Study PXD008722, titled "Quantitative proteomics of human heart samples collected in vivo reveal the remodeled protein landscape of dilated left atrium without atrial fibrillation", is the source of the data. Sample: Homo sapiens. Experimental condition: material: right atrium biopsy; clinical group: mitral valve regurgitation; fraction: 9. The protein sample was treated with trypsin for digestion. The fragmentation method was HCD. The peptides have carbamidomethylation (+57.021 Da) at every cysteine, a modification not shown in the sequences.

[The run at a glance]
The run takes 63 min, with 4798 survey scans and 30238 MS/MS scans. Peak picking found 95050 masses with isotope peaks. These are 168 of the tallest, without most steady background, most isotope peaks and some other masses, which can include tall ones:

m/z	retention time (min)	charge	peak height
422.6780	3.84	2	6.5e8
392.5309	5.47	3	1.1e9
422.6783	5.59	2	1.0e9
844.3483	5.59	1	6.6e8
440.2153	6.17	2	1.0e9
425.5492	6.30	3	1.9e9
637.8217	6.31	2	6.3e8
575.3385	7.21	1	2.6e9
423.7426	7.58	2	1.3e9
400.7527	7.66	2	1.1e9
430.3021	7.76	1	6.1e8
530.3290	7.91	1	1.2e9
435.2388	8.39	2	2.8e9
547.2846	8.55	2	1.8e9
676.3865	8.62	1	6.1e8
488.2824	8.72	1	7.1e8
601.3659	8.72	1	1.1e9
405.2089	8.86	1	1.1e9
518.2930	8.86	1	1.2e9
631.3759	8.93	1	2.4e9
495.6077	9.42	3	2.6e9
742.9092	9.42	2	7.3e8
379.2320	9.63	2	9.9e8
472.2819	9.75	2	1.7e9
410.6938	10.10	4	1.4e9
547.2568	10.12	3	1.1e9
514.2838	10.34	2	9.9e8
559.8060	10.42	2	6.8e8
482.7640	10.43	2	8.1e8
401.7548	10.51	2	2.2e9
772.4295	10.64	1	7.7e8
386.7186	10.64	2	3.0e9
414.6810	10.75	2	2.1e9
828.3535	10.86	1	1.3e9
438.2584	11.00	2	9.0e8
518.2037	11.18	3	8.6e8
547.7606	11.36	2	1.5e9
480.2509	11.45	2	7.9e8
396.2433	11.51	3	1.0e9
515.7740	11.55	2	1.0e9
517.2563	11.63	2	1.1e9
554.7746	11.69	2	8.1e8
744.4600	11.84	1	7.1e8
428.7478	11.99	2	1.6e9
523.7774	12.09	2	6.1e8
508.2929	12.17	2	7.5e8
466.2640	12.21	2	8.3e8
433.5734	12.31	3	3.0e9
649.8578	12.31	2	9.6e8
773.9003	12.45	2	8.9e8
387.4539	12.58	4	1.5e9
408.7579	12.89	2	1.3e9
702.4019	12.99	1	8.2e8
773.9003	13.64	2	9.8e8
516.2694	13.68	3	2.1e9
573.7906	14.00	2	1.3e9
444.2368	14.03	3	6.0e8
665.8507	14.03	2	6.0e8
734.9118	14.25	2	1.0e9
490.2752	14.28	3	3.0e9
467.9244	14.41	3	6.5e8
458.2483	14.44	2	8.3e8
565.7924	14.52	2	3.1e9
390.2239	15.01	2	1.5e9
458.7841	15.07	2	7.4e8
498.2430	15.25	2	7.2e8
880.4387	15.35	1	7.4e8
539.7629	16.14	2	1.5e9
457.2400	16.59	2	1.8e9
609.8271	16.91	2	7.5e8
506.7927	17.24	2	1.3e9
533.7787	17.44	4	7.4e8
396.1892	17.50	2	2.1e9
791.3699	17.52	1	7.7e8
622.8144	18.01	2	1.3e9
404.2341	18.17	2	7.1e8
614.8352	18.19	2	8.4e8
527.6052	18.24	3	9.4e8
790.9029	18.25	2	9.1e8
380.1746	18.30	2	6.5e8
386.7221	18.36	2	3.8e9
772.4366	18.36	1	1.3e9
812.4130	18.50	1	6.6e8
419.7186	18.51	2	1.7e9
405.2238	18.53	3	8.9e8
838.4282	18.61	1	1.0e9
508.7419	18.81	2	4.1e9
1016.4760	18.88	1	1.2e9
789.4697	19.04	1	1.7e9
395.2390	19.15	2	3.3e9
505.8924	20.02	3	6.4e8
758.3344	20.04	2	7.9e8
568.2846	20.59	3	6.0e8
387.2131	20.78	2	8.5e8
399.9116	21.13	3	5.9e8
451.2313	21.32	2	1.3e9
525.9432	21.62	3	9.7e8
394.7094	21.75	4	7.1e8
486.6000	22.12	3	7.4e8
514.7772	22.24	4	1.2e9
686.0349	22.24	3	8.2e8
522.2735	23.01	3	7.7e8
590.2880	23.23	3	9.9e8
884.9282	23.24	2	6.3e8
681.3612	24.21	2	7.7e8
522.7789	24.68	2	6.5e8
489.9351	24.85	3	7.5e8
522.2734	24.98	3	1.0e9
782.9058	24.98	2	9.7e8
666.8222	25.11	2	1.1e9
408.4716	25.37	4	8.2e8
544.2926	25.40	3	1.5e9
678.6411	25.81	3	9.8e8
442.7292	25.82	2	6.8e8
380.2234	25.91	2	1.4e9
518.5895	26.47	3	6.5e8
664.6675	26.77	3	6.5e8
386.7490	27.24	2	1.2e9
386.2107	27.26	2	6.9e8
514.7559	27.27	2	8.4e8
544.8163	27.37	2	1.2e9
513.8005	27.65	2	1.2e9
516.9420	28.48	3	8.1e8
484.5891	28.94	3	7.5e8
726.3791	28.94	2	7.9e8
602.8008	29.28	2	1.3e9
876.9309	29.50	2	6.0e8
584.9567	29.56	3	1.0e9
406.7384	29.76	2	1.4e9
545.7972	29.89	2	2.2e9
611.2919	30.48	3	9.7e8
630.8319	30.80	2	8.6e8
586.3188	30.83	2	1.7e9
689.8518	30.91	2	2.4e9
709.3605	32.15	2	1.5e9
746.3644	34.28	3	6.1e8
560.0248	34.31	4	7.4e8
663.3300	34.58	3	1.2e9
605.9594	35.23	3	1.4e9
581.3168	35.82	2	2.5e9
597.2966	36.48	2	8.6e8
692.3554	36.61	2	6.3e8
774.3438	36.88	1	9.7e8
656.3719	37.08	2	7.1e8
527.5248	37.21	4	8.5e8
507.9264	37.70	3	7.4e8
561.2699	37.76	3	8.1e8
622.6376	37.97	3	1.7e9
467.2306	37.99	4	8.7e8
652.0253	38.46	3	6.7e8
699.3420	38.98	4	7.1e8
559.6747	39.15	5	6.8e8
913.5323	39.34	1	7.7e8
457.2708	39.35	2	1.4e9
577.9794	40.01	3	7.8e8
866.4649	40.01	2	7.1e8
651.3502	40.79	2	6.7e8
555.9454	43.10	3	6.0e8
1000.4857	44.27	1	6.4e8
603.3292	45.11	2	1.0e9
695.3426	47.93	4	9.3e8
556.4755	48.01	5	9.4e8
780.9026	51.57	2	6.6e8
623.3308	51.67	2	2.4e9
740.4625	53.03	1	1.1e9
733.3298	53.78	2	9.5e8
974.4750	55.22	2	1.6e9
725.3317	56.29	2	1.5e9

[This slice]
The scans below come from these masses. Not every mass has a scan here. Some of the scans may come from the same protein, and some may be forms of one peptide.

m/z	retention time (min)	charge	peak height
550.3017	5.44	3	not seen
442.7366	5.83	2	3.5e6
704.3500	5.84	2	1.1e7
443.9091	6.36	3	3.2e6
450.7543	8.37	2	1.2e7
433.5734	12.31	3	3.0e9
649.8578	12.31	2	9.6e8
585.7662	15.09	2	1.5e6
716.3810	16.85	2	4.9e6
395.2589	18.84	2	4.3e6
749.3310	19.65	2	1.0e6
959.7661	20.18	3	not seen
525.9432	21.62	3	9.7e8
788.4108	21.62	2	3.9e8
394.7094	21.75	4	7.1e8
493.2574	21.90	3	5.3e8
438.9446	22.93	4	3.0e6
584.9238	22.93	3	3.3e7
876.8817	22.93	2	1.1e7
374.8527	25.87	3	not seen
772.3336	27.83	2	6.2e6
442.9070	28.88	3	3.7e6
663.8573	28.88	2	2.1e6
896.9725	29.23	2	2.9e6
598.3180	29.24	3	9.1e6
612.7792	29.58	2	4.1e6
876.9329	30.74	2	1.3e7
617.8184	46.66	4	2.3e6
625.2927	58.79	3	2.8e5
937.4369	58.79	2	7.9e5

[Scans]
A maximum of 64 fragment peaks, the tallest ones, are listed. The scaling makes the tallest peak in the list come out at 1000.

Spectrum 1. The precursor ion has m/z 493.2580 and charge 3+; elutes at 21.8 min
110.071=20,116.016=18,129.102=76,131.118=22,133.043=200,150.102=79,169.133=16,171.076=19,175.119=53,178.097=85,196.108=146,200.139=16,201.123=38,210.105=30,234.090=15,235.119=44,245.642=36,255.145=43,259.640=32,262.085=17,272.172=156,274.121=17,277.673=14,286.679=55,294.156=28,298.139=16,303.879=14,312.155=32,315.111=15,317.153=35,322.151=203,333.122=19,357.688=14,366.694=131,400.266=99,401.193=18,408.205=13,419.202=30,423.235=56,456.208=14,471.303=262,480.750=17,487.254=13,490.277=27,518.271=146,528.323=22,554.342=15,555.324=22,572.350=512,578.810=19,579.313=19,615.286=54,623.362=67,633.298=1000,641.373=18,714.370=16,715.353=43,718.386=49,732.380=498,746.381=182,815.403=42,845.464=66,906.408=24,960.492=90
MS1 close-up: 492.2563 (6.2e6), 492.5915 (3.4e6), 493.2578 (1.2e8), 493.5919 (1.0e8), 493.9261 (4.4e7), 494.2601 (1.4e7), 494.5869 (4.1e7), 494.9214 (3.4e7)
Peptide candidates:
1. LLPGHNNCNPLTK (uncertain)
What each peak is: Imm-H at 110.071 | y5-H2O++ at 277.673 | y5++ at 286.679 | y6-H2O++ at 357.688 | y6++ at 366.694 | precursor-H2O+++ at 487.254 | y5-H2O at 554.342 | y5-NH3 at 555.324 | y5 at 572.350 | y6-H2O at 714.370 | y6-NH3 at 715.353 | y6 at 732.380

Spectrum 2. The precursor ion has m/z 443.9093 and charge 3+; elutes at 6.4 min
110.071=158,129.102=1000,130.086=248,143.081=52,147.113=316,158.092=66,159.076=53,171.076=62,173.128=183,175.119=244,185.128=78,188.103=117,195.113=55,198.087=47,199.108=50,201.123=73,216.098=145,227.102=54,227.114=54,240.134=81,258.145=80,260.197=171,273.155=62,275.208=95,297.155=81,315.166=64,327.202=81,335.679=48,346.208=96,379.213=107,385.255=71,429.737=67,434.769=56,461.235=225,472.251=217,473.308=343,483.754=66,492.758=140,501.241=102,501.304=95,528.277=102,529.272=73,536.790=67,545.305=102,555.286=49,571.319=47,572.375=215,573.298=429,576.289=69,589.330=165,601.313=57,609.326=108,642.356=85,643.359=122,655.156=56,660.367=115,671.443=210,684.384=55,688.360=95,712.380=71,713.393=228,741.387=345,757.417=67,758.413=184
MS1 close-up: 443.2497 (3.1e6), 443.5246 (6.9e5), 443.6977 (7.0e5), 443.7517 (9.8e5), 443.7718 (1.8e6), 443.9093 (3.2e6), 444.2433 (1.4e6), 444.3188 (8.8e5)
Peptide candidates:
1. KEALEAQQSLGR (favoured)
2. NTVALDADIAAQK (outside chance)
Different peptides fit this precursor.
What each peak is (first sequence): y1-NH3 at 158.092 | y1 at 175.119 | b2-H2O at 240.134 | b2 at 258.145 | y9-NH3++ at 492.758 | y10-NH3++ at 528.277 | y10++ at 536.790 | y11++ at 601.313

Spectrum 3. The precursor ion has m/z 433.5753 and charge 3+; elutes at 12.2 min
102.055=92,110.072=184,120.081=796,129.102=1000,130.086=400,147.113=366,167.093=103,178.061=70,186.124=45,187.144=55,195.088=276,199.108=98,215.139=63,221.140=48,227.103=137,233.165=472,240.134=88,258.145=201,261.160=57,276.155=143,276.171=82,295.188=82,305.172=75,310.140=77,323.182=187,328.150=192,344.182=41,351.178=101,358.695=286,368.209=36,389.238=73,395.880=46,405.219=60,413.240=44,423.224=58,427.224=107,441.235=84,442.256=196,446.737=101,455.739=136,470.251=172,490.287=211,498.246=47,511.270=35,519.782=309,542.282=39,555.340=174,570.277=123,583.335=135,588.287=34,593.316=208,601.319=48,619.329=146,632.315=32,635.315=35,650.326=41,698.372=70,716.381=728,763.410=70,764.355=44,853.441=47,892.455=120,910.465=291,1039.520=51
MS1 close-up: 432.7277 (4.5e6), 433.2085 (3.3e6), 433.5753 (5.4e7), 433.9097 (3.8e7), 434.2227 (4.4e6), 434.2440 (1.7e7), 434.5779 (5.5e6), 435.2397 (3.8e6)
Peptide candidates:
1. LFKGHPETLEK (secure)
What each peak is: Imm-E at 102.055 | Imm-H at 110.072 | Imm-F at 120.081 | y1-H2O at 129.102 | y1-NH3 at 130.086 | y1 at 147.113 | int(GH-CO) at 167.093 | b3-H2O++ at 186.124 | int(TL-CO) at 187.144 | int(GH) at 195.088 | int(PE-CO) at 199.108 | int(TL) at 215.139 | int(PE) at 227.103 | a2 at 233.165 | y2-H2O at 258.145 | b2 at 261.160 | y2 at 276.155 | int(FK) at 276.171 | int(PET-H2O) at 310.140 | int(KGH) at 323.182 | int(PET) at 328.150 | int(ETL) at 344.182 | y6++ at 358.695 | y3 at 389.238 | y10+++ at 395.880 | b7++ at 405.219 | y7++ at 427.224 | int(PETL) at 441.235 | b8-H2O++ at 446.737 | b8++ at 455.739 | int(FKGH) at 470.251 | y4 at 490.287 | y9-NH3++ at 511.270 | y9++ at 519.782 | a5 at 555.340 | int(PETLE) at 570.277 | b5 at 583.335 | y10++ at 593.316 | y5-H2O at 601.319 | y5 at 619.329 | y6-H2O at 698.372 | y6 at 716.381 | y7 at 853.441

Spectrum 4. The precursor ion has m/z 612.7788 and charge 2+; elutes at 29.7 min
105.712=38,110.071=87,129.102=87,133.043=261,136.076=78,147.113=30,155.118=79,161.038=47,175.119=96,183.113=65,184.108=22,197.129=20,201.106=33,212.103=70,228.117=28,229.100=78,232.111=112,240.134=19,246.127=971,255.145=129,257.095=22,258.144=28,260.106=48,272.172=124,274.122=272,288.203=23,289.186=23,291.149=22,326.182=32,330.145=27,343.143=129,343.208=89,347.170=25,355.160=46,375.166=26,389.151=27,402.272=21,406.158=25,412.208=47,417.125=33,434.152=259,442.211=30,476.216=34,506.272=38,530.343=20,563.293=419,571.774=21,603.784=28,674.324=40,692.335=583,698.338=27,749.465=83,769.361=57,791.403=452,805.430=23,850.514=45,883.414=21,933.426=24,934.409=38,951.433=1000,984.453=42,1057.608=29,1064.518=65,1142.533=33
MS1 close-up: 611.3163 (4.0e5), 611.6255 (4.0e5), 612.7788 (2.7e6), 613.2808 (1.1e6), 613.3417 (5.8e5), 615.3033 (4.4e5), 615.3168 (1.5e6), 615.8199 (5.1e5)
Peptide candidates:
1. CLCVEGYAPR (secure)
What each peak is: a1 at 133.043 | Imm-Y at 136.076 | y1 at 175.119 | int(CV-CO) at 232.111 | a2 at 246.127 | y2-NH3 at 255.145 | int(CV) at 260.106 | y2 at 272.172 | b2 at 274.122 | y3-NH3 at 326.182 | y3 at 343.208 | int(CVE) at 389.151 | a3 at 406.158 | b3 at 434.152 | y8++ at 476.216 | y4 at 506.272 | y5 at 563.293 | y6-H2O at 674.324 | y6 at 692.335 | y7 at 791.403 | y8-H2O at 933.426 | y8-NH3 at 934.409 | y8 at 951.433 | y9 at 1064.518

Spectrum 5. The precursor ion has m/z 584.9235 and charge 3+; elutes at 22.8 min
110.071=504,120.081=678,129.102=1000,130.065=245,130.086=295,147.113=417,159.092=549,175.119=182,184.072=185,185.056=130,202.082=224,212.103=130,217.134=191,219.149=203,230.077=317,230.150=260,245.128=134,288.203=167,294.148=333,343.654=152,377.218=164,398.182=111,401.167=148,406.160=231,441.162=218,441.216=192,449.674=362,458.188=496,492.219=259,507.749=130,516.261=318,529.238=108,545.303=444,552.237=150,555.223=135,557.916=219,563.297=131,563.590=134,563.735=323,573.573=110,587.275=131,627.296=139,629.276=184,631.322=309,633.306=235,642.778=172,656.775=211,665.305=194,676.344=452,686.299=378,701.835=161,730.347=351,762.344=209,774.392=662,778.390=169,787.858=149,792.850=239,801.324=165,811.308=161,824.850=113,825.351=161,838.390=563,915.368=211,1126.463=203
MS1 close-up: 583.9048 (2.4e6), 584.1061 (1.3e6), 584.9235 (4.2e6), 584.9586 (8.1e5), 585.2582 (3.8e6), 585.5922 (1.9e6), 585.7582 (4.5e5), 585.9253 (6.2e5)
Peptide candidates:
1. NDGHYRGDPNWFM[Oxidation]K (secure)
What each peak is: Imm-H at 110.071 | Imm-F at 120.081 | y1-H2O at 129.102 | y1-NH3 at 130.086 | y1 at 147.113 | Imm-W at 159.092 | a2 at 202.082 | b2 at 230.077 | y2-CH4SO at 230.150 | y2 at 294.148 | y3-CH4SO at 377.218 | int(PNW) at 398.182 | y3 at 441.216 | b8-NH3++ at 449.674 | b8++ at 458.188 | int(YRGD) at 492.219 | b10-NH3++ at 555.223 | y4-CH4SO at 563.297 | precursor-CH4SO+++ at 563.590 | b10++ at 563.735 | y4 at 627.296 | y10-CH4SO++ at 633.306 | b11++ at 656.775 | y10++ at 665.305 | y12-CH4SO++ at 730.347 | y12++ at 762.344 | y6-CH4SO at 774.392 | y6 at 838.390 | b8 at 915.368 | b10 at 1126.463

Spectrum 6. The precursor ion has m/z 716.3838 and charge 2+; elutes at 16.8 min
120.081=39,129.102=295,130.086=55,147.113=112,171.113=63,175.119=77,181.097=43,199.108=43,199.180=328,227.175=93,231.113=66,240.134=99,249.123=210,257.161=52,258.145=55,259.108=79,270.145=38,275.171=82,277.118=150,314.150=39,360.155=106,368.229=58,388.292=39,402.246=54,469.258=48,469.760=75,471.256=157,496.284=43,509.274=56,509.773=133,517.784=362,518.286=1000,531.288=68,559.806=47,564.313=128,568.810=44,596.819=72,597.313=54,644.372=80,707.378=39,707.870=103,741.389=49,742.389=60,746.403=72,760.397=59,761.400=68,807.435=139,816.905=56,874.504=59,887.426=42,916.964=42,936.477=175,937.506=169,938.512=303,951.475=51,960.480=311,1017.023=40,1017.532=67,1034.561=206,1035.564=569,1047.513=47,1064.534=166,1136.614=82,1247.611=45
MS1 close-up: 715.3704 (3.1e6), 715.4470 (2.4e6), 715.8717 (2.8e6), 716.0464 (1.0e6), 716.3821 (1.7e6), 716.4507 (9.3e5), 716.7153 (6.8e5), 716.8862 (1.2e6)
Peptide candidates:
1. [Gln->pyro-Glu]-QKKQEYLEVQR (secure)
What each peak is: y1 at 175.119 | b2 at 240.134 | b3 at 368.229 | y3 at 402.246 | b4 at 496.284 | y4 at 531.288 | y9++ at 596.819 | y5 at 644.372 | precursor-H2O++ at 707.378 | precursor-NH3++ at 707.870 | y6 at 807.435 | y7 at 936.477 | y8-NH3 at 1047.513 | y8 at 1064.534

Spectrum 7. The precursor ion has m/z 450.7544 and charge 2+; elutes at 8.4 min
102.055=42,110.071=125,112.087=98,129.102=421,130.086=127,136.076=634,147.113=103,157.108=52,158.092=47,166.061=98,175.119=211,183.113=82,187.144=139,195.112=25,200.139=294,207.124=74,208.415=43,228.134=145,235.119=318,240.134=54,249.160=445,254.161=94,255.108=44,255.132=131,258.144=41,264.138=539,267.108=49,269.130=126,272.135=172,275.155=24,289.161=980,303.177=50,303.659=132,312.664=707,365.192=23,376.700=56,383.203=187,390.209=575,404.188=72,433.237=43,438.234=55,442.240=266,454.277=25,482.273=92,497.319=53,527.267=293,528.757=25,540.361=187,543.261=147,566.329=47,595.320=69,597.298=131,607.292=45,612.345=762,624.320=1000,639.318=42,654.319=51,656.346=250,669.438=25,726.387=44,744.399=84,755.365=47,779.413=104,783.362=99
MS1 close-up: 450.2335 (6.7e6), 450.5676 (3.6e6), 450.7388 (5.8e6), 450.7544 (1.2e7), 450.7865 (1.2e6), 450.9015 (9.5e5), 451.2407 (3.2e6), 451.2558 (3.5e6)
Peptide candidates:
1. NLIRDNR (probable)
What each peak is: Imm-R-NH3 at 112.087 | y1-H2O at 157.108 | y1-NH3 at 158.092 | y1 at 175.119 | a2 at 200.139 | b2 at 228.134 | y2-NH3 at 272.135 | y2 at 289.161 | y3 at 404.188 | precursor-NH3++ at 442.240 | b4 at 497.319 | y4-NH3 at 543.261 | b5-NH3 at 595.320 | b5 at 612.345 | y5-NH3 at 656.346 | b6 at 726.387
Likely interfering peptide: RPEVDGEKYQK, charge 3, m/z 450.23; its peaks: y1 at 147.113 | b2 at 254.161 | b3 at 383.203 | y3 at 438.234 | b4 at 482.273 | y4 at 566.329 | b5 at 597.298 | b6 at 654.319 | b7 at 783.362

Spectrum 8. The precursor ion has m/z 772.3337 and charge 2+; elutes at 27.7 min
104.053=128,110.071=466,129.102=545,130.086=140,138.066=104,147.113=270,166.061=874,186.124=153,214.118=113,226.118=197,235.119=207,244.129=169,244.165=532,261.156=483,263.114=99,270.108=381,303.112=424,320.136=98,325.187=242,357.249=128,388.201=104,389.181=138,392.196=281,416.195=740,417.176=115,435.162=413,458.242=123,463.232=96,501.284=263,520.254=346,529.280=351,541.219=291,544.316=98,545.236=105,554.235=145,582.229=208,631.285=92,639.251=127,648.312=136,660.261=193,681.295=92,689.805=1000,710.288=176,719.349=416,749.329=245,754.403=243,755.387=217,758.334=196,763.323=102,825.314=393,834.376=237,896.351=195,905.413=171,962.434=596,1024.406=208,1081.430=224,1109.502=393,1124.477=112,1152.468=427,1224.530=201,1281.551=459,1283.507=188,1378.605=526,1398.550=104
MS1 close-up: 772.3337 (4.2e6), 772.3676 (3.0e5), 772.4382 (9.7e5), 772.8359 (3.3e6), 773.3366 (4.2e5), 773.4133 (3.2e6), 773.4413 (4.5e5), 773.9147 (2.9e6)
Peptide candidates:
1. [Formyl]-HPGDFGADAQGAMNK (probable)
What each peak is: Imm-M at 104.053 | Imm-H at 110.071 | y1-H2O at 129.102 | y1-NH3 at 130.086 | a1 at 138.066 | y1 at 147.113 | b1 at 166.061 | a2 at 235.119 | y2-NH3 at 244.129 | y2 at 261.156 | b2 at 263.114 | int(PGD) at 270.108 | b3 at 320.136 | y3 at 392.196 | int(PGDF) at 417.176 | b4 at 435.162 | y4 at 463.232 | y5 at 520.254 | b11++ at 541.219 | int(PGDFGA) at 545.236 | a5 at 554.235 | b5 at 582.229 | y6-NH3 at 631.285 | b6 at 639.251 | y6 at 648.312 | y14-NH3++ at 681.295 | y14++ at 689.805 | b7 at 710.288 | y7 at 719.349 | precursor-H2O++ at 763.323 | b8 at 825.314 | y8 at 834.376 | b9 at 896.351 | y9 at 905.413 | y10 at 962.434 | b10 at 1024.406 | b11 at 1081.430 | y11 at 1109.502 | a12 at 1124.477 | b12 at 1152.468 | y12 at 1224.530 | y13 at 1281.551 | b13 at 1283.507 | y14 at 1378.605

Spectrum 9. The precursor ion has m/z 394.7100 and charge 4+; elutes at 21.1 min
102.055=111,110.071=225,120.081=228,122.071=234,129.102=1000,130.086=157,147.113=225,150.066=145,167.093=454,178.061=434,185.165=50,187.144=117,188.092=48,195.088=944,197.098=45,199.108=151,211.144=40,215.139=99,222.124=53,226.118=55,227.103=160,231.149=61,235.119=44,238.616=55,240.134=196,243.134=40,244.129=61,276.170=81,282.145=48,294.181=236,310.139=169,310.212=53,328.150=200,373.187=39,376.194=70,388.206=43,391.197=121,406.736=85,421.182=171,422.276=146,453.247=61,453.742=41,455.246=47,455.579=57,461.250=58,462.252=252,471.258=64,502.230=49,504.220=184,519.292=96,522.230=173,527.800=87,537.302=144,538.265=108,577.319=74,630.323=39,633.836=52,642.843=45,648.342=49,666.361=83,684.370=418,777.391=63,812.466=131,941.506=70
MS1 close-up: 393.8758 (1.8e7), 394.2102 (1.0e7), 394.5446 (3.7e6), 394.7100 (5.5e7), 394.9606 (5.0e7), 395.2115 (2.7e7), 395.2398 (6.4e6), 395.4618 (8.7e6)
Peptide candidates:
1. GHPETLEKFDKFK (secure)
What each peak is: Imm-E at 102.055 | Imm-H at 110.071 | Imm-F at 120.081 | y1-H2O at 129.102 | y1-NH3 at 130.086 | y1 at 147.113 | a2 at 167.093 | int(TL-CO) at 187.144 | b2 at 195.088 | int(PE-CO) at 199.108 | int(TL) at 215.139 | int(PE) at 227.103 | int(HP) at 235.119 | int(LE) at 243.134 | int(DK) at 244.129 | y2-H2O at 276.170 | y2 at 294.181 | int(PET-H2O) at 310.139 | int(PET) at 328.150 | int(KFD) at 391.197 | y6++ at 406.736 | b4 at 421.182 | y3 at 422.276 | y11+++ at 461.250 | y7-H2O++ at 462.252 | y7++ at 471.258 | b5-H2O at 504.220 | y4-H2O at 519.292 | b5 at 522.230 | y8++ at 527.800 | y4 at 537.302 | int(FDKF) at 538.265 | y10-H2O++ at 633.836 | y10++ at 642.843 | y5-H2O at 666.361 | y5 at 684.370 | y6 at 812.466 | y7 at 941.506

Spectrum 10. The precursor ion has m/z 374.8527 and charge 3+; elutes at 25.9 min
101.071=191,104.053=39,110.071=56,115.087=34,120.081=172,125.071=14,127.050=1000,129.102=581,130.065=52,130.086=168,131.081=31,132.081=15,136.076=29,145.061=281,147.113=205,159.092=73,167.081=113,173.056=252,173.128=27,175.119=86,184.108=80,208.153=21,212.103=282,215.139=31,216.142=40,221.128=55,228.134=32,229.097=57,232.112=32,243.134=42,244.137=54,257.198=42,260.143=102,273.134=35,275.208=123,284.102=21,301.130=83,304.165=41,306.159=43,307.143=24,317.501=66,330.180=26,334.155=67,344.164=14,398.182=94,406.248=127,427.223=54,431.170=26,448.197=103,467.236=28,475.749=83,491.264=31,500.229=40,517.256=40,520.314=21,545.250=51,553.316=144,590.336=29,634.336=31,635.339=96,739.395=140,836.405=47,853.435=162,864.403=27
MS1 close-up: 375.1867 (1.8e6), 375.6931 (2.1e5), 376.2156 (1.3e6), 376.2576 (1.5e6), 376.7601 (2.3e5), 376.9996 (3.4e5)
Peptide candidates:
1. GDPNWFMKK (secure)
What each peak is: Imm-M at 104.053 | Imm-F at 120.081 | y1-H2O at 129.102 | y1-NH3 at 130.086 | a2 at 145.061 | y1 at 147.113 | Imm-W at 159.092 | b2 at 173.056 | y2-H2O at 257.198 | y2 at 275.208 | y7+++ at 317.501 | int(PNW) at 398.182 | y3 at 406.248 | y6++ at 427.223 | int(NWF) at 448.197 | y7-NH3++ at 467.236 | y7++ at 475.749 | int(PNWF) at 545.250 | y4 at 553.316 | y5 at 739.395 | y6-NH3 at 836.405 | y6 at 853.435

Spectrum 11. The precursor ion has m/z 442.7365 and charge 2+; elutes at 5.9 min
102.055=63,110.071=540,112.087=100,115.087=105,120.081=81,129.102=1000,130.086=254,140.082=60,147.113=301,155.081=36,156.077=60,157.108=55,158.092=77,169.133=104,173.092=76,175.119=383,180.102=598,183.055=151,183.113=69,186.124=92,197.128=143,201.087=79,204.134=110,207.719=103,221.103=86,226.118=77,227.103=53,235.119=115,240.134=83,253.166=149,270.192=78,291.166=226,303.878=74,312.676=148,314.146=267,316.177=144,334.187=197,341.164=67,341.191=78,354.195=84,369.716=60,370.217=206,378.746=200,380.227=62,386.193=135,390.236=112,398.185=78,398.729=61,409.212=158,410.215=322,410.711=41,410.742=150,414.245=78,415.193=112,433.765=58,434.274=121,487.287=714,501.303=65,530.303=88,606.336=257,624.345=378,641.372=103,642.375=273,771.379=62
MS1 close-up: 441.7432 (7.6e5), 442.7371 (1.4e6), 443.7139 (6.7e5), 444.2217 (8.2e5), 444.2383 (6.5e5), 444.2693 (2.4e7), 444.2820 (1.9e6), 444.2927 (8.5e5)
Peptide candidates:
1. IM[Oxidation]HPVSGK (secure)
What each peak is: Imm-H at 110.071 | y1-H2O at 129.102 | y1-NH3 at 130.086 | y1 at 147.113 | y2-H2O at 186.124 | b2-CH4SO at 197.128 | y2 at 204.134 | y3 at 291.166 | y6++ at 312.676 | b3-CH4SO at 334.187 | y7-CH4SO++ at 354.195 | y7++ at 386.193 | y4 at 390.236 | b3 at 398.185 | y5 at 487.287 | y6-H2O at 606.336 | y6 at 624.345 | y7 at 771.379

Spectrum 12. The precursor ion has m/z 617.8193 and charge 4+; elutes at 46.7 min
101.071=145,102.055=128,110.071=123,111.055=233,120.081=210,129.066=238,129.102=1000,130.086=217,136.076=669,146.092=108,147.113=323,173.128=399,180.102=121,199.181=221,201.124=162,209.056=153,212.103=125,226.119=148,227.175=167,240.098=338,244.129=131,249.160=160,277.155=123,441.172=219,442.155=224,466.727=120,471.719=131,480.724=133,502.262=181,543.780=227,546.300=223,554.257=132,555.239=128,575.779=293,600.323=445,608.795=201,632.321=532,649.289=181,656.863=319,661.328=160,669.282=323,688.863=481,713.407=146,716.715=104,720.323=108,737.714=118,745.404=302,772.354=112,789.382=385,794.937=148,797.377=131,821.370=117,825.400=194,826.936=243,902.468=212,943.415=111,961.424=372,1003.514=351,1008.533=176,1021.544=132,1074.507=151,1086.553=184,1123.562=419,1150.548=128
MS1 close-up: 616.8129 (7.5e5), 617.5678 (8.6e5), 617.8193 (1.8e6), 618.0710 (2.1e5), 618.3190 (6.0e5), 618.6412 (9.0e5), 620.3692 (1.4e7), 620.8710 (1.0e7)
Peptide candidates:
1. QQSDLDKYIILM[Oxidation]TLQDRNEK as its M+1 isotope (secure)
What each peak is: a1 at 101.071 | Imm-E at 102.055 | y1-H2O at 129.102 | y1-NH3 at 130.086 | Imm-Y at 136.076 | y1 at 147.113 | int(II-CO) at 199.181 | int(II) at 227.175 | b2-NH3 at 240.098 | int(DK) at 244.129 | int(YI-CO) at 249.160 | int(YI) at 277.155 | b4-H2O at 441.172 | b4-NH3 at 442.155 | b8-H2O++ at 480.724 | y8++ at 502.262 | y9-CH4SO++ at 543.780 | y4 at 546.300 | b5-H2O at 554.257 | b5-NH3 at 555.239 | y9++ at 575.779 | y10-CH4SO++ at 600.323 | y10++ at 632.321 | y11-CH4SO++ at 656.863 | y5 at 661.328 | b6-H2O at 669.282 | y11++ at 688.863 | y12-CH4SO++ at 713.407 | y18+++ at 737.714 | y12++ at 745.404 | y6-NH3 at 772.354 | y6 at 789.382 | y13-CH4SO++ at 794.937 | b7-H2O at 797.377 | y13++ at 826.936 | y7 at 902.468 | b8-NH3 at 961.424 | y8 at 1003.514 | b9-NH3 at 1074.507 | y9-CH4SO at 1086.553 | y9 at 1150.548

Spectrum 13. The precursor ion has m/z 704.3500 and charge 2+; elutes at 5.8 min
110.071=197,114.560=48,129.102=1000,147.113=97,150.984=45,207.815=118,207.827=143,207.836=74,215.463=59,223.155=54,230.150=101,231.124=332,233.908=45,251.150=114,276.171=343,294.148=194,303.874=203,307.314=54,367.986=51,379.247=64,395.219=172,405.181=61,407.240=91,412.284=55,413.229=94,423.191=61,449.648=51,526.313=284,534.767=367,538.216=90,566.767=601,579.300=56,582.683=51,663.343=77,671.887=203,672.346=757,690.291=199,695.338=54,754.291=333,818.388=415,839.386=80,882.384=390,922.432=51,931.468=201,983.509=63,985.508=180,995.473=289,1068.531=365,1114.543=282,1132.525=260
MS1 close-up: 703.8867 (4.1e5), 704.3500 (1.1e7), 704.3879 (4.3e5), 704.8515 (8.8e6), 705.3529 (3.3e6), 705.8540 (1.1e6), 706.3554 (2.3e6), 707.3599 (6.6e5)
Peptide candidates:
1. FKHLKSEDEM[Oxidation]K (secure)
What each peak is: Imm-H at 110.071 | y1-H2O at 129.102 | y1 at 147.113 | int(HL-CO) at 223.155 | y2-CH4SO at 230.150 | int(HL) at 251.150 | b2 at 276.171 | y2 at 294.148 | int(KHL) at 379.247 | b3-H2O at 395.219 | y3-H2O at 405.181 | b3 at 413.229 | y3 at 423.191 | b4 at 526.313 | y9-CH4SO++ at 534.767 | y4 at 538.216 | y9++ at 566.767 | precursor-CH4SO++ at 672.346 | y6-CH4SO at 690.291 | precursor-H2O++ at 695.338 | y6 at 754.291 | y7-CH4SO at 818.388 | y7 at 882.384 | y8-CH4SO at 931.468 | b8 at 985.508 | y8 at 995.473 | y9-CH4SO at 1068.531 | b9 at 1114.543 | y9 at 1132.525

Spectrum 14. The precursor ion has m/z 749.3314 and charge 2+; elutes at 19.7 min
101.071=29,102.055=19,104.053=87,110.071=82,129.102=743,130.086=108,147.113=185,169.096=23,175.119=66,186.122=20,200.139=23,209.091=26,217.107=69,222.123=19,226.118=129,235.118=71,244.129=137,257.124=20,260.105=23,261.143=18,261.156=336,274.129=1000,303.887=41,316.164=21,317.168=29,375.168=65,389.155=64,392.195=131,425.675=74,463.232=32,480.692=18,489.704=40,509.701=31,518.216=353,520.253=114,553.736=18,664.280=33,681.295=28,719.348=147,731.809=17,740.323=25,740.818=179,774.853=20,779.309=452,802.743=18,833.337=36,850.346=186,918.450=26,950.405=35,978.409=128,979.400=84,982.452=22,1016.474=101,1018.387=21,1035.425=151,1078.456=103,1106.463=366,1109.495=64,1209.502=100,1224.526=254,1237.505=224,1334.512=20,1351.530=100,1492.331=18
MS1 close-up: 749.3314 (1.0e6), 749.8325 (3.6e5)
Compared with scan 8, the neutral mass is about 46.00 Da lighter. Shared peaks include that scan's y1, y2, y3, y4, y5, y7 and y11. Shifted by that mass: that scan's b4 to 389.155, b7 to 664.280, b8 to 779.309, b9 to 850.346, b10 to 978.409.
Peptide candidates:
1. HPGD[Dehydrated]FGADAQGAMNK (favoured)
What each peak is: Imm-Q at 101.071 | Imm-M at 104.053 | Imm-H at 110.071 | y1-H2O at 129.102 | y1-NH3 at 130.086 | y1 at 147.113 | b2-H2O at 217.107 | b2 at 235.118 | y2-NH3 at 244.129 | int(AQG) at 257.124 | int(GAM) at 260.105 | y2 at 261.156 | b3-H2O at 274.129 | y3-NH3 at 375.168 | b4 at 389.155 | y3 at 392.195 | b9++ at 425.675 | y4 at 463.232 | b10++ at 489.704 | b11-NH3++ at 509.701 | b11++ at 518.216 | y5 at 520.253 | b12++ at 553.736 | b7 at 664.280 | y7 at 719.348 | precursor-H2O++ at 740.323 | precursor-NH3++ at 740.818 | b8 at 779.309 | b9 at 850.346 | a10 at 950.405 | b10 at 978.409 | b11-NH3 at 1018.387 | b11 at 1035.425 | b12 at 1106.463 | y11 at 1109.495 | a13 at 1209.502 | b13 at 1237.505 | b14-NH3 at 1334.512 | b14 at 1351.530

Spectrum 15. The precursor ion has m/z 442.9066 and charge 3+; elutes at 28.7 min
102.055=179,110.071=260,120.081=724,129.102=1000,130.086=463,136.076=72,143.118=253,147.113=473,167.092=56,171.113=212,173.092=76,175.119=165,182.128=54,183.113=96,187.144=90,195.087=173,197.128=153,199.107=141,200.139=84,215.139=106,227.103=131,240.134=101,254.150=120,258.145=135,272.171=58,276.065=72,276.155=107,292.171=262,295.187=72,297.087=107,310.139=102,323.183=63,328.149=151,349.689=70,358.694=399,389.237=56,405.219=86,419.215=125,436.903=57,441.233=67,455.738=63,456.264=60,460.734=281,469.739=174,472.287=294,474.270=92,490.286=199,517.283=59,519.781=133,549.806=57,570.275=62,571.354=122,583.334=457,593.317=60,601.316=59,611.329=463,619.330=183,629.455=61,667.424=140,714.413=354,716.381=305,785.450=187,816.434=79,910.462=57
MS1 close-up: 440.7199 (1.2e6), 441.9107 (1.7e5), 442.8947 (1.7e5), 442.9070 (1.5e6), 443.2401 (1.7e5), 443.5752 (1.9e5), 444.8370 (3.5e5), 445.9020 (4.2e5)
Relative to scan 3, this peptide measures about 27.99 Da heavier. The peaks in common include that scan's y2, y3, y4, y5, y6, y6++, y9++ and y10++. Moved by the same mass, divided by the ion's charge: that scan's b5 to 611.329, b7++ to 419.215, b8++ to 469.739.
Peptide candidates:
1. [Formyl]-LFKGHPETLEK (probable)
What each peak is: Imm-E at 102.055 | Imm-H at 110.071 | Imm-F at 120.081 | y1-H2O at 129.102 | y1-NH3 at 130.086 | y1 at 147.113 | int(GH-CO) at 167.092 | int(TL-CO) at 187.144 | int(GH) at 195.087 | int(TL-H2O) at 197.128 | int(PE-CO) at 199.107 | int(TL) at 215.139 | int(PE) at 227.103 | y2-H2O at 258.145 | y2 at 276.155 | int(PET-H2O) at 310.139 | int(KGH) at 323.183 | int(PET) at 328.149 | y6-H2O++ at 349.689 | y6++ at 358.694 | y3 at 389.237 | b7++ at 419.215 | precursor-H2O+++ at 436.903 | int(PETL) at 441.233 | y8++ at 455.738 | b4-H2O at 456.264 | b8-H2O++ at 460.734 | b8++ at 469.739 | b4 at 474.270 | y4 at 490.286 | y9++ at 519.781 | int(PETLE) at 570.275 | a5 at 583.334 | y10++ at 593.317 | y5-H2O at 601.316 | b5 at 611.329 | y5 at 619.330 | y6 at 716.381 | y8 at 910.462

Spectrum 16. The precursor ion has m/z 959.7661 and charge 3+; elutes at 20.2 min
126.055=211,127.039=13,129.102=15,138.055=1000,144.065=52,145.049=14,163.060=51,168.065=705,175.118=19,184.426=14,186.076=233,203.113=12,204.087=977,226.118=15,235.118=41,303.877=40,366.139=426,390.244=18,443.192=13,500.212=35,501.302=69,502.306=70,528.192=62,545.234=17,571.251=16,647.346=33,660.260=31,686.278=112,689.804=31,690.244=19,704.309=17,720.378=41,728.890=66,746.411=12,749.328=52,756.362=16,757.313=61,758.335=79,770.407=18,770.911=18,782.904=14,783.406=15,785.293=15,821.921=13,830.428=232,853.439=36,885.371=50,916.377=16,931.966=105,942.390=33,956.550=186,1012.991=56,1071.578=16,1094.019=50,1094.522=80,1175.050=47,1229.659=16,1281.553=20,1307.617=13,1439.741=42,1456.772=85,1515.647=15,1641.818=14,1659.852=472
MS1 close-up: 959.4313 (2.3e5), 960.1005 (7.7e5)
Peptide candidates:
1. LN[Glycan:HexNAc3Hex5]GTDPIVAADSKR as its M+1 isotope (probable)
What each peak is: HexNAc fragment oxonium at 138.055 | HexNAc fragment oxonium at 144.065 | HexNAc-2H2O oxonium at 168.065 | y1 at 175.118 | HexNAc-H2O oxonium at 186.076 | HexNAc oxonium at 204.087 | HexHexNAc oxonium at 366.139 | y3 at 390.244 | Hex2HexNAc oxonium at 528.192 | y6 at 647.346 | Y0++ at 728.890 | y7 at 746.411 | Y1++ at 830.428 | Y2++ at 931.966 | y9 at 956.550 | Y3++ at 1012.991 | y10 at 1071.578 | Y4++ at 1094.019 | Y4++ isotope at 1094.522 | Y5++ at 1175.050 | Y0 at 1456.772 | Y1 at 1659.852

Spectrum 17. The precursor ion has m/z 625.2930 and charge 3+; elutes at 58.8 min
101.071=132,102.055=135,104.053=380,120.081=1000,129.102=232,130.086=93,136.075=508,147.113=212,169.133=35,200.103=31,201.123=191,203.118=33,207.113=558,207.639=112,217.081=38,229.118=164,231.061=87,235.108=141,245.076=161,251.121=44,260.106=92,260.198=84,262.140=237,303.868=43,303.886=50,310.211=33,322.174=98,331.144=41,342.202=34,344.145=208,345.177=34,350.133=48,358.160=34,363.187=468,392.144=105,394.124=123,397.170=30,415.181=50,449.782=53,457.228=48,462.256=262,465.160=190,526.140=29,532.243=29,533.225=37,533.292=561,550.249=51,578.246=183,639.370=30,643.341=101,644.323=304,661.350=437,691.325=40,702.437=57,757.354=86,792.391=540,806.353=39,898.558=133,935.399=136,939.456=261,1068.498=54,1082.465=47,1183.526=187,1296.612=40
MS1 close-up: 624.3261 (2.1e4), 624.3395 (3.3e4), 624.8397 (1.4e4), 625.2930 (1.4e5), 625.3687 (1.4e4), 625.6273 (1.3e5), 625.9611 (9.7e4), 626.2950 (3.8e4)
Peptide candidates:
1. AYDDLLDEFMQAVTDK (probable)
What each peak is: Imm-Q at 101.071 | Imm-E at 102.055 | Imm-M at 104.053 | Imm-F at 120.081 | y1-H2O at 129.102 | y1-NH3 at 130.086 | Imm-Y at 136.075 | y1 at 147.113 | int(QA) at 200.103 | int(VT) at 201.123 | a2 at 207.113 | int(TD) at 217.081 | int(DL) at 229.118 | int(DD) at 231.061 | b2 at 235.108 | int(DE) at 245.076 | int(MQ) at 260.106 | y2 at 262.140 | y6-H2O++ at 322.174 | int(MQA) at 331.144 | int(DLL) at 342.202 | int(DDL) at 344.145 | y3-H2O at 345.177 | b3 at 350.133 | int(LDE) at 358.160 | y3 at 363.187 | int(DEF) at 392.144 | int(YDD) at 394.124 | int(DDLL) at 457.228 | y4 at 462.256 | b4 at 465.160 | y5 at 533.292 | a5 at 550.249 | b5 at 578.246 | y6-H2O at 643.341 | y6-NH3 at 644.323 | y6 at 661.350 | b6 at 691.325 | y7 at 792.391 | b7 at 806.353 | b8 at 935.399 | y8 at 939.456 | y9 at 1068.498 | b9 at 1082.465 | y10 at 1183.526 | y11 at 1296.612

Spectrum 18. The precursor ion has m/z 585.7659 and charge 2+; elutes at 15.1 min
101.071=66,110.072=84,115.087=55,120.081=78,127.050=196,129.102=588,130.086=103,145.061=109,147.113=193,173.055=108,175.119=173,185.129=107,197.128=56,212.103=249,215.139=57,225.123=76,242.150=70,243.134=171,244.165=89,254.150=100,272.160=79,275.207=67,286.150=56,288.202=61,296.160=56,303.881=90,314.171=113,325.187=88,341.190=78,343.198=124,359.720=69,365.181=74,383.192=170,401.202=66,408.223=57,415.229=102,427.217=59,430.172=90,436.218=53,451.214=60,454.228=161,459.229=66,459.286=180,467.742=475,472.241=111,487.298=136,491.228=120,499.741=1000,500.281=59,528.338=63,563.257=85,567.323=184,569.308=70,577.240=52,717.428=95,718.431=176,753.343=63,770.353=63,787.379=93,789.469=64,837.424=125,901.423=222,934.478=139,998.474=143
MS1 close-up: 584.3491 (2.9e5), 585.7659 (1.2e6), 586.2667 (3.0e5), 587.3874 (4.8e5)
Relative to scan 10, the neutral mass is about 47.98 Da heavier. The peaks in common include that scan's b2, y1 and y2. Moved by the same mass, divided by the ion's charge: scan 10's y5 to 787.379, y6 to 901.423, y6++ to 451.214, y7++ to 499.741.
Peptide candidates:
1. GDPNW[Dioxidation]FM[Oxidation]KK (probable)
What each peak is: Imm-F at 120.081 | y1-H2O at 129.102 | y1-NH3 at 130.086 | a2 at 145.061 | y1 at 147.113 | b2 at 173.055 | y2 at 275.207 | int(PNW[Dioxidation]) at 430.172 | y6++ at 451.214 | y7-CH4SO++ at 467.742 | y7-NH3++ at 491.228 | y7++ at 499.741 | y4 at 569.308 | int(PNW[Dioxidation]F) at 577.240 | y5-NH3 at 770.353 | y5 at 787.379 | y6-CH4SO at 837.424 | y6 at 901.423 | y7-CH4SO at 934.478 | y7 at 998.474

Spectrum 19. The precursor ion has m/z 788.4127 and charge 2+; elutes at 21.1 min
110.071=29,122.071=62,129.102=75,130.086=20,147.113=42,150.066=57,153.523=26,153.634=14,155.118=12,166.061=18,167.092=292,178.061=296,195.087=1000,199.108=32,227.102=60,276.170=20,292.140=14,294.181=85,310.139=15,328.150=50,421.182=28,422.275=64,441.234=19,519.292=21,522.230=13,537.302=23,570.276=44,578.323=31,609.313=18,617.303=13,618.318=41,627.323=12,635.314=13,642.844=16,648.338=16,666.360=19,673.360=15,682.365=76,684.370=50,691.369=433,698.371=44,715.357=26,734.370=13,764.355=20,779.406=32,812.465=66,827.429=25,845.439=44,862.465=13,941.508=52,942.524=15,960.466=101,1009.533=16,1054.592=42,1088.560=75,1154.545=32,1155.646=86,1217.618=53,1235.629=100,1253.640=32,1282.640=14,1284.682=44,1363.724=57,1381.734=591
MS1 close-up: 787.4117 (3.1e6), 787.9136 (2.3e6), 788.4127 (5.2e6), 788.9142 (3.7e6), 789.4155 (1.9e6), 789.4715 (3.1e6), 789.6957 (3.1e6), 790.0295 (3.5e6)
Same neutral mass as scan 9, at another charge and at about the same time. The peaks in common include scan 9's y1, y2, y3, y4, y5, y6, y7 and y10++.
Peptide candidates:
1. GHPETLEKFDKFK (secure)
What each peak is: Imm-H at 110.071 | y1-H2O at 129.102 | y1-NH3 at 130.086 | y1 at 147.113 | a2 at 167.092 | b2 at 195.087 | int(PE-CO) at 199.108 | int(PE) at 227.102 | y2-H2O at 276.170 | b3 at 292.140 | y2 at 294.181 | int(PET-H2O) at 310.139 | int(PET) at 328.150 | b4 at 421.182 | y3 at 422.275 | int(PETL) at 441.234 | y4-H2O at 519.292 | b5 at 522.230 | y4 at 537.302 | int(PETLE) at 570.276 | y9++ at 578.323 | b6-H2O at 617.303 | b6 at 635.314 | y10++ at 642.844 | y5-H2O at 666.360 | y11-H2O++ at 682.365 | y5 at 684.370 | y11++ at 691.369 | int(PETLEK) at 698.371 | b12++ at 715.357 | b7 at 764.355 | precursor-H2O++ at 779.406 | y6 at 812.465 | y7 at 941.508 | y8 at 1054.592 | b10 at 1154.545 | y9 at 1155.646 | b11 at 1282.640 | y10 at 1284.682 | y11-H2O at 1363.724 | y11 at 1381.734

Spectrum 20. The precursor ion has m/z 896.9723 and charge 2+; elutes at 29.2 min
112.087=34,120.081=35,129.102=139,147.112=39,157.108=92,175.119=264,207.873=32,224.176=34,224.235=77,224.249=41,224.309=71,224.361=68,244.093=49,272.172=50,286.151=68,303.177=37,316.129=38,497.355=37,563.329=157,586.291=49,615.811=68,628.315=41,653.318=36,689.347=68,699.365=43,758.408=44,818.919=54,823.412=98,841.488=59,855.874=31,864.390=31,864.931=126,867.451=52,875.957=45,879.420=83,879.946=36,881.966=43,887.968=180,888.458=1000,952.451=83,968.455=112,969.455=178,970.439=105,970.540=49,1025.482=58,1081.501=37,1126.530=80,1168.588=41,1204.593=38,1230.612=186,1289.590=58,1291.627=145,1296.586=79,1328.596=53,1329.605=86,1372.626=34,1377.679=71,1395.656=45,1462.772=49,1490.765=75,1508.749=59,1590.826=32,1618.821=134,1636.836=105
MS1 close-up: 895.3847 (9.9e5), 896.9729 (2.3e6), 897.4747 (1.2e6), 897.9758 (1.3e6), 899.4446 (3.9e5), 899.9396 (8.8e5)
Peptide candidates:
1. RKLVSQEEMEFIQR (secure)
What each peak is: Imm-R-NH3 at 112.087 | Imm-F at 120.081 | y1-H2O at 157.108 | y1 at 175.119 | y2-NH3 at 286.151 | y2 at 303.177 | b4 at 497.355 | y4 at 563.329 | b10++ at 615.811 | b11++ at 689.347 | y13++ at 818.919 | y6 at 823.412 | b7 at 841.488 | precursor-H2O++ at 887.968 | precursor-NH3++ at 888.458 | y7 at 952.451 | y8 at 1081.501 | b10 at 1230.612 | y10 at 1296.586 | b11 at 1377.679 | y11 at 1395.656 | a12 at 1462.772 | b12 at 1490.765 | y12 at 1508.749 | a13 at 1590.826 | b13 at 1618.821 | y13 at 1636.836

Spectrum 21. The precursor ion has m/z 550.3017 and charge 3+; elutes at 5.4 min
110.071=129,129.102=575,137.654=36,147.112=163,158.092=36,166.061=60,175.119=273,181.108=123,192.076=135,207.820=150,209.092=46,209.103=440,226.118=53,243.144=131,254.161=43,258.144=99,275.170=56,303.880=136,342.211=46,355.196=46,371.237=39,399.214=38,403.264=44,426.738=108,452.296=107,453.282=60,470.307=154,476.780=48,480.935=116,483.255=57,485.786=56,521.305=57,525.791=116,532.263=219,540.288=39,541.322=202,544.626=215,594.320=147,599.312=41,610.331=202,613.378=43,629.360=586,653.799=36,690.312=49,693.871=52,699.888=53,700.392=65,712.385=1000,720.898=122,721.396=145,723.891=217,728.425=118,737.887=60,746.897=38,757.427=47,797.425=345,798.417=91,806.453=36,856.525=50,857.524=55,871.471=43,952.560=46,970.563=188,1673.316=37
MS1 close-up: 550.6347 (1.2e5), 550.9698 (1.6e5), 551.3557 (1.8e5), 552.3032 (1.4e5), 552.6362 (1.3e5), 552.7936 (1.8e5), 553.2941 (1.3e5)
Peptide candidates:
1. AHPRHPRPAAQPSAR (probable)
What each peak is: Imm-H at 110.071 | y1-NH3 at 158.092 | y1 at 175.119 | a2 at 181.108 | b2 at 209.103 | int(QP) at 226.118 | int(PR) at 254.161 | y8++ at 399.214 | b7++ at 426.738 | y13+++ at 480.935 | y10++ at 525.791 | y5-H2O at 540.288 | precursor-NH3+++ at 544.626 | y11++ at 594.320 | b5 at 599.312 | b11++ at 610.331 | y13-NH3++ at 712.385 | y13++ at 720.898 | y13++ isotope at 721.396 | b14++ at 737.887 | y8 at 797.425

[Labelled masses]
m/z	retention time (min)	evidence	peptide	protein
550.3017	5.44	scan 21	AHPRHPRPAAQPSAR	MTCH1
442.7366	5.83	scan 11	IM[Oxidation]HPVSGK	NUDT9
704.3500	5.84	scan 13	FKHLKSEDEM[Oxidation]K	MB
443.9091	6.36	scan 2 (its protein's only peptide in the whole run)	KEALEAQQSLGR (uncertain)	DRGX, if the peptide is right (rests on one peptide)
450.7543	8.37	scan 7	NLIRDNR	CCT5
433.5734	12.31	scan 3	LFKGHPETLEK	MB
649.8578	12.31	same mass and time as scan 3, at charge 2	LFKGHPETLEK	MB
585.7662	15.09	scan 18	GDPNW[Dioxidation]FM[Oxidation]KK	TAGLN
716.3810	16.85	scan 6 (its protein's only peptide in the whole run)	[Gln->pyro-Glu]-QKKQEYLEVQR	HGS (rests on one peptide)
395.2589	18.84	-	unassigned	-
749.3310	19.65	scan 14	HPGD[Dehydrated]FGADAQGAMNK (uncertain)	MB, if the peptide is right
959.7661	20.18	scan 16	LN[Glycan:HexNAc3Hex5]GTDPIVAADSKR as its M+1 isotope	LRP1
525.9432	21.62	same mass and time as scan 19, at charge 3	GHPETLEKFDKFK	MB
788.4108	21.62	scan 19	GHPETLEKFDKFK	MB
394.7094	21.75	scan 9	GHPETLEKFDKFK	MB
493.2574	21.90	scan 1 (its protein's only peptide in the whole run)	LLPGHNNCNPLTK (uncertain)	DCAF4, if the peptide is right (rests on one peptide)
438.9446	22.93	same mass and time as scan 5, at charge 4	NDGHYRGDPNWFM[Oxidation]K	TAGLN
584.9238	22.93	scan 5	NDGHYRGDPNWFM[Oxidation]K	TAGLN
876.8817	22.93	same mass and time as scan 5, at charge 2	NDGHYRGDPNWFM[Oxidation]K	TAGLN
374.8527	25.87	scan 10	GDPNWFMKK	TAGLN
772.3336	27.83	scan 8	[Formyl]-HPGDFGADAQGAMNK	MB
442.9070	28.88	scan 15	[Formyl]-LFKGHPETLEK	MB
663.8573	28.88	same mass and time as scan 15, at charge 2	[Formyl]-LFKGHPETLEK	MB
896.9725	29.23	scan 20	RKLVSQEEMEFIQR	KGD4
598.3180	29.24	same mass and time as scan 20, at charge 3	RKLVSQEEMEFIQR	KGD4
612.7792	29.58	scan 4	CLCVEGYAPR	LRP1
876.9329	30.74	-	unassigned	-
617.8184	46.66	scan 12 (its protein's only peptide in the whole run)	QQSDLDKYIILM[Oxidation]TLQDRNEK as its M+1 isotope	ME3 (rests on one peptide)
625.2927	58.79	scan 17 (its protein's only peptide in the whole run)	AYDDLLDEFMQAVTDK	ME3 (rests on one peptide)
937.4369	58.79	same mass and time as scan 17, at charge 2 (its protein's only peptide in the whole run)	AYDDLLDEFMQAVTDK	ME3 (rests on one peptide)

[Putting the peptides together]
- Scans 3, 8, 9, 13, 15 and 19: 4 peptides of Myoglobin (MB, P02144). These scans cover residues 33-57 and 120-134 of its 154 residues. Scan 14 may belong here too.
- Scans 4 and 16: 2 peptides of Prolow-density lipoprotein receptor-related protein 1 (LRP1, Q07954). These scans cover residues 3005-3014 and 4074-4087 of its 4544 residues.
- Scans 5, 10 and 18: 2 peptides of Transgelin (TAGLN, Q01995). These scans cover residues 141-155 of its 201 residues.
- Scans 12 and 17: 2 peptides of NADP-dependent malic enzyme, mitochondrial (ME3, Q16798). These scans cover residues 100-119 and 255-270 of its 604 residues.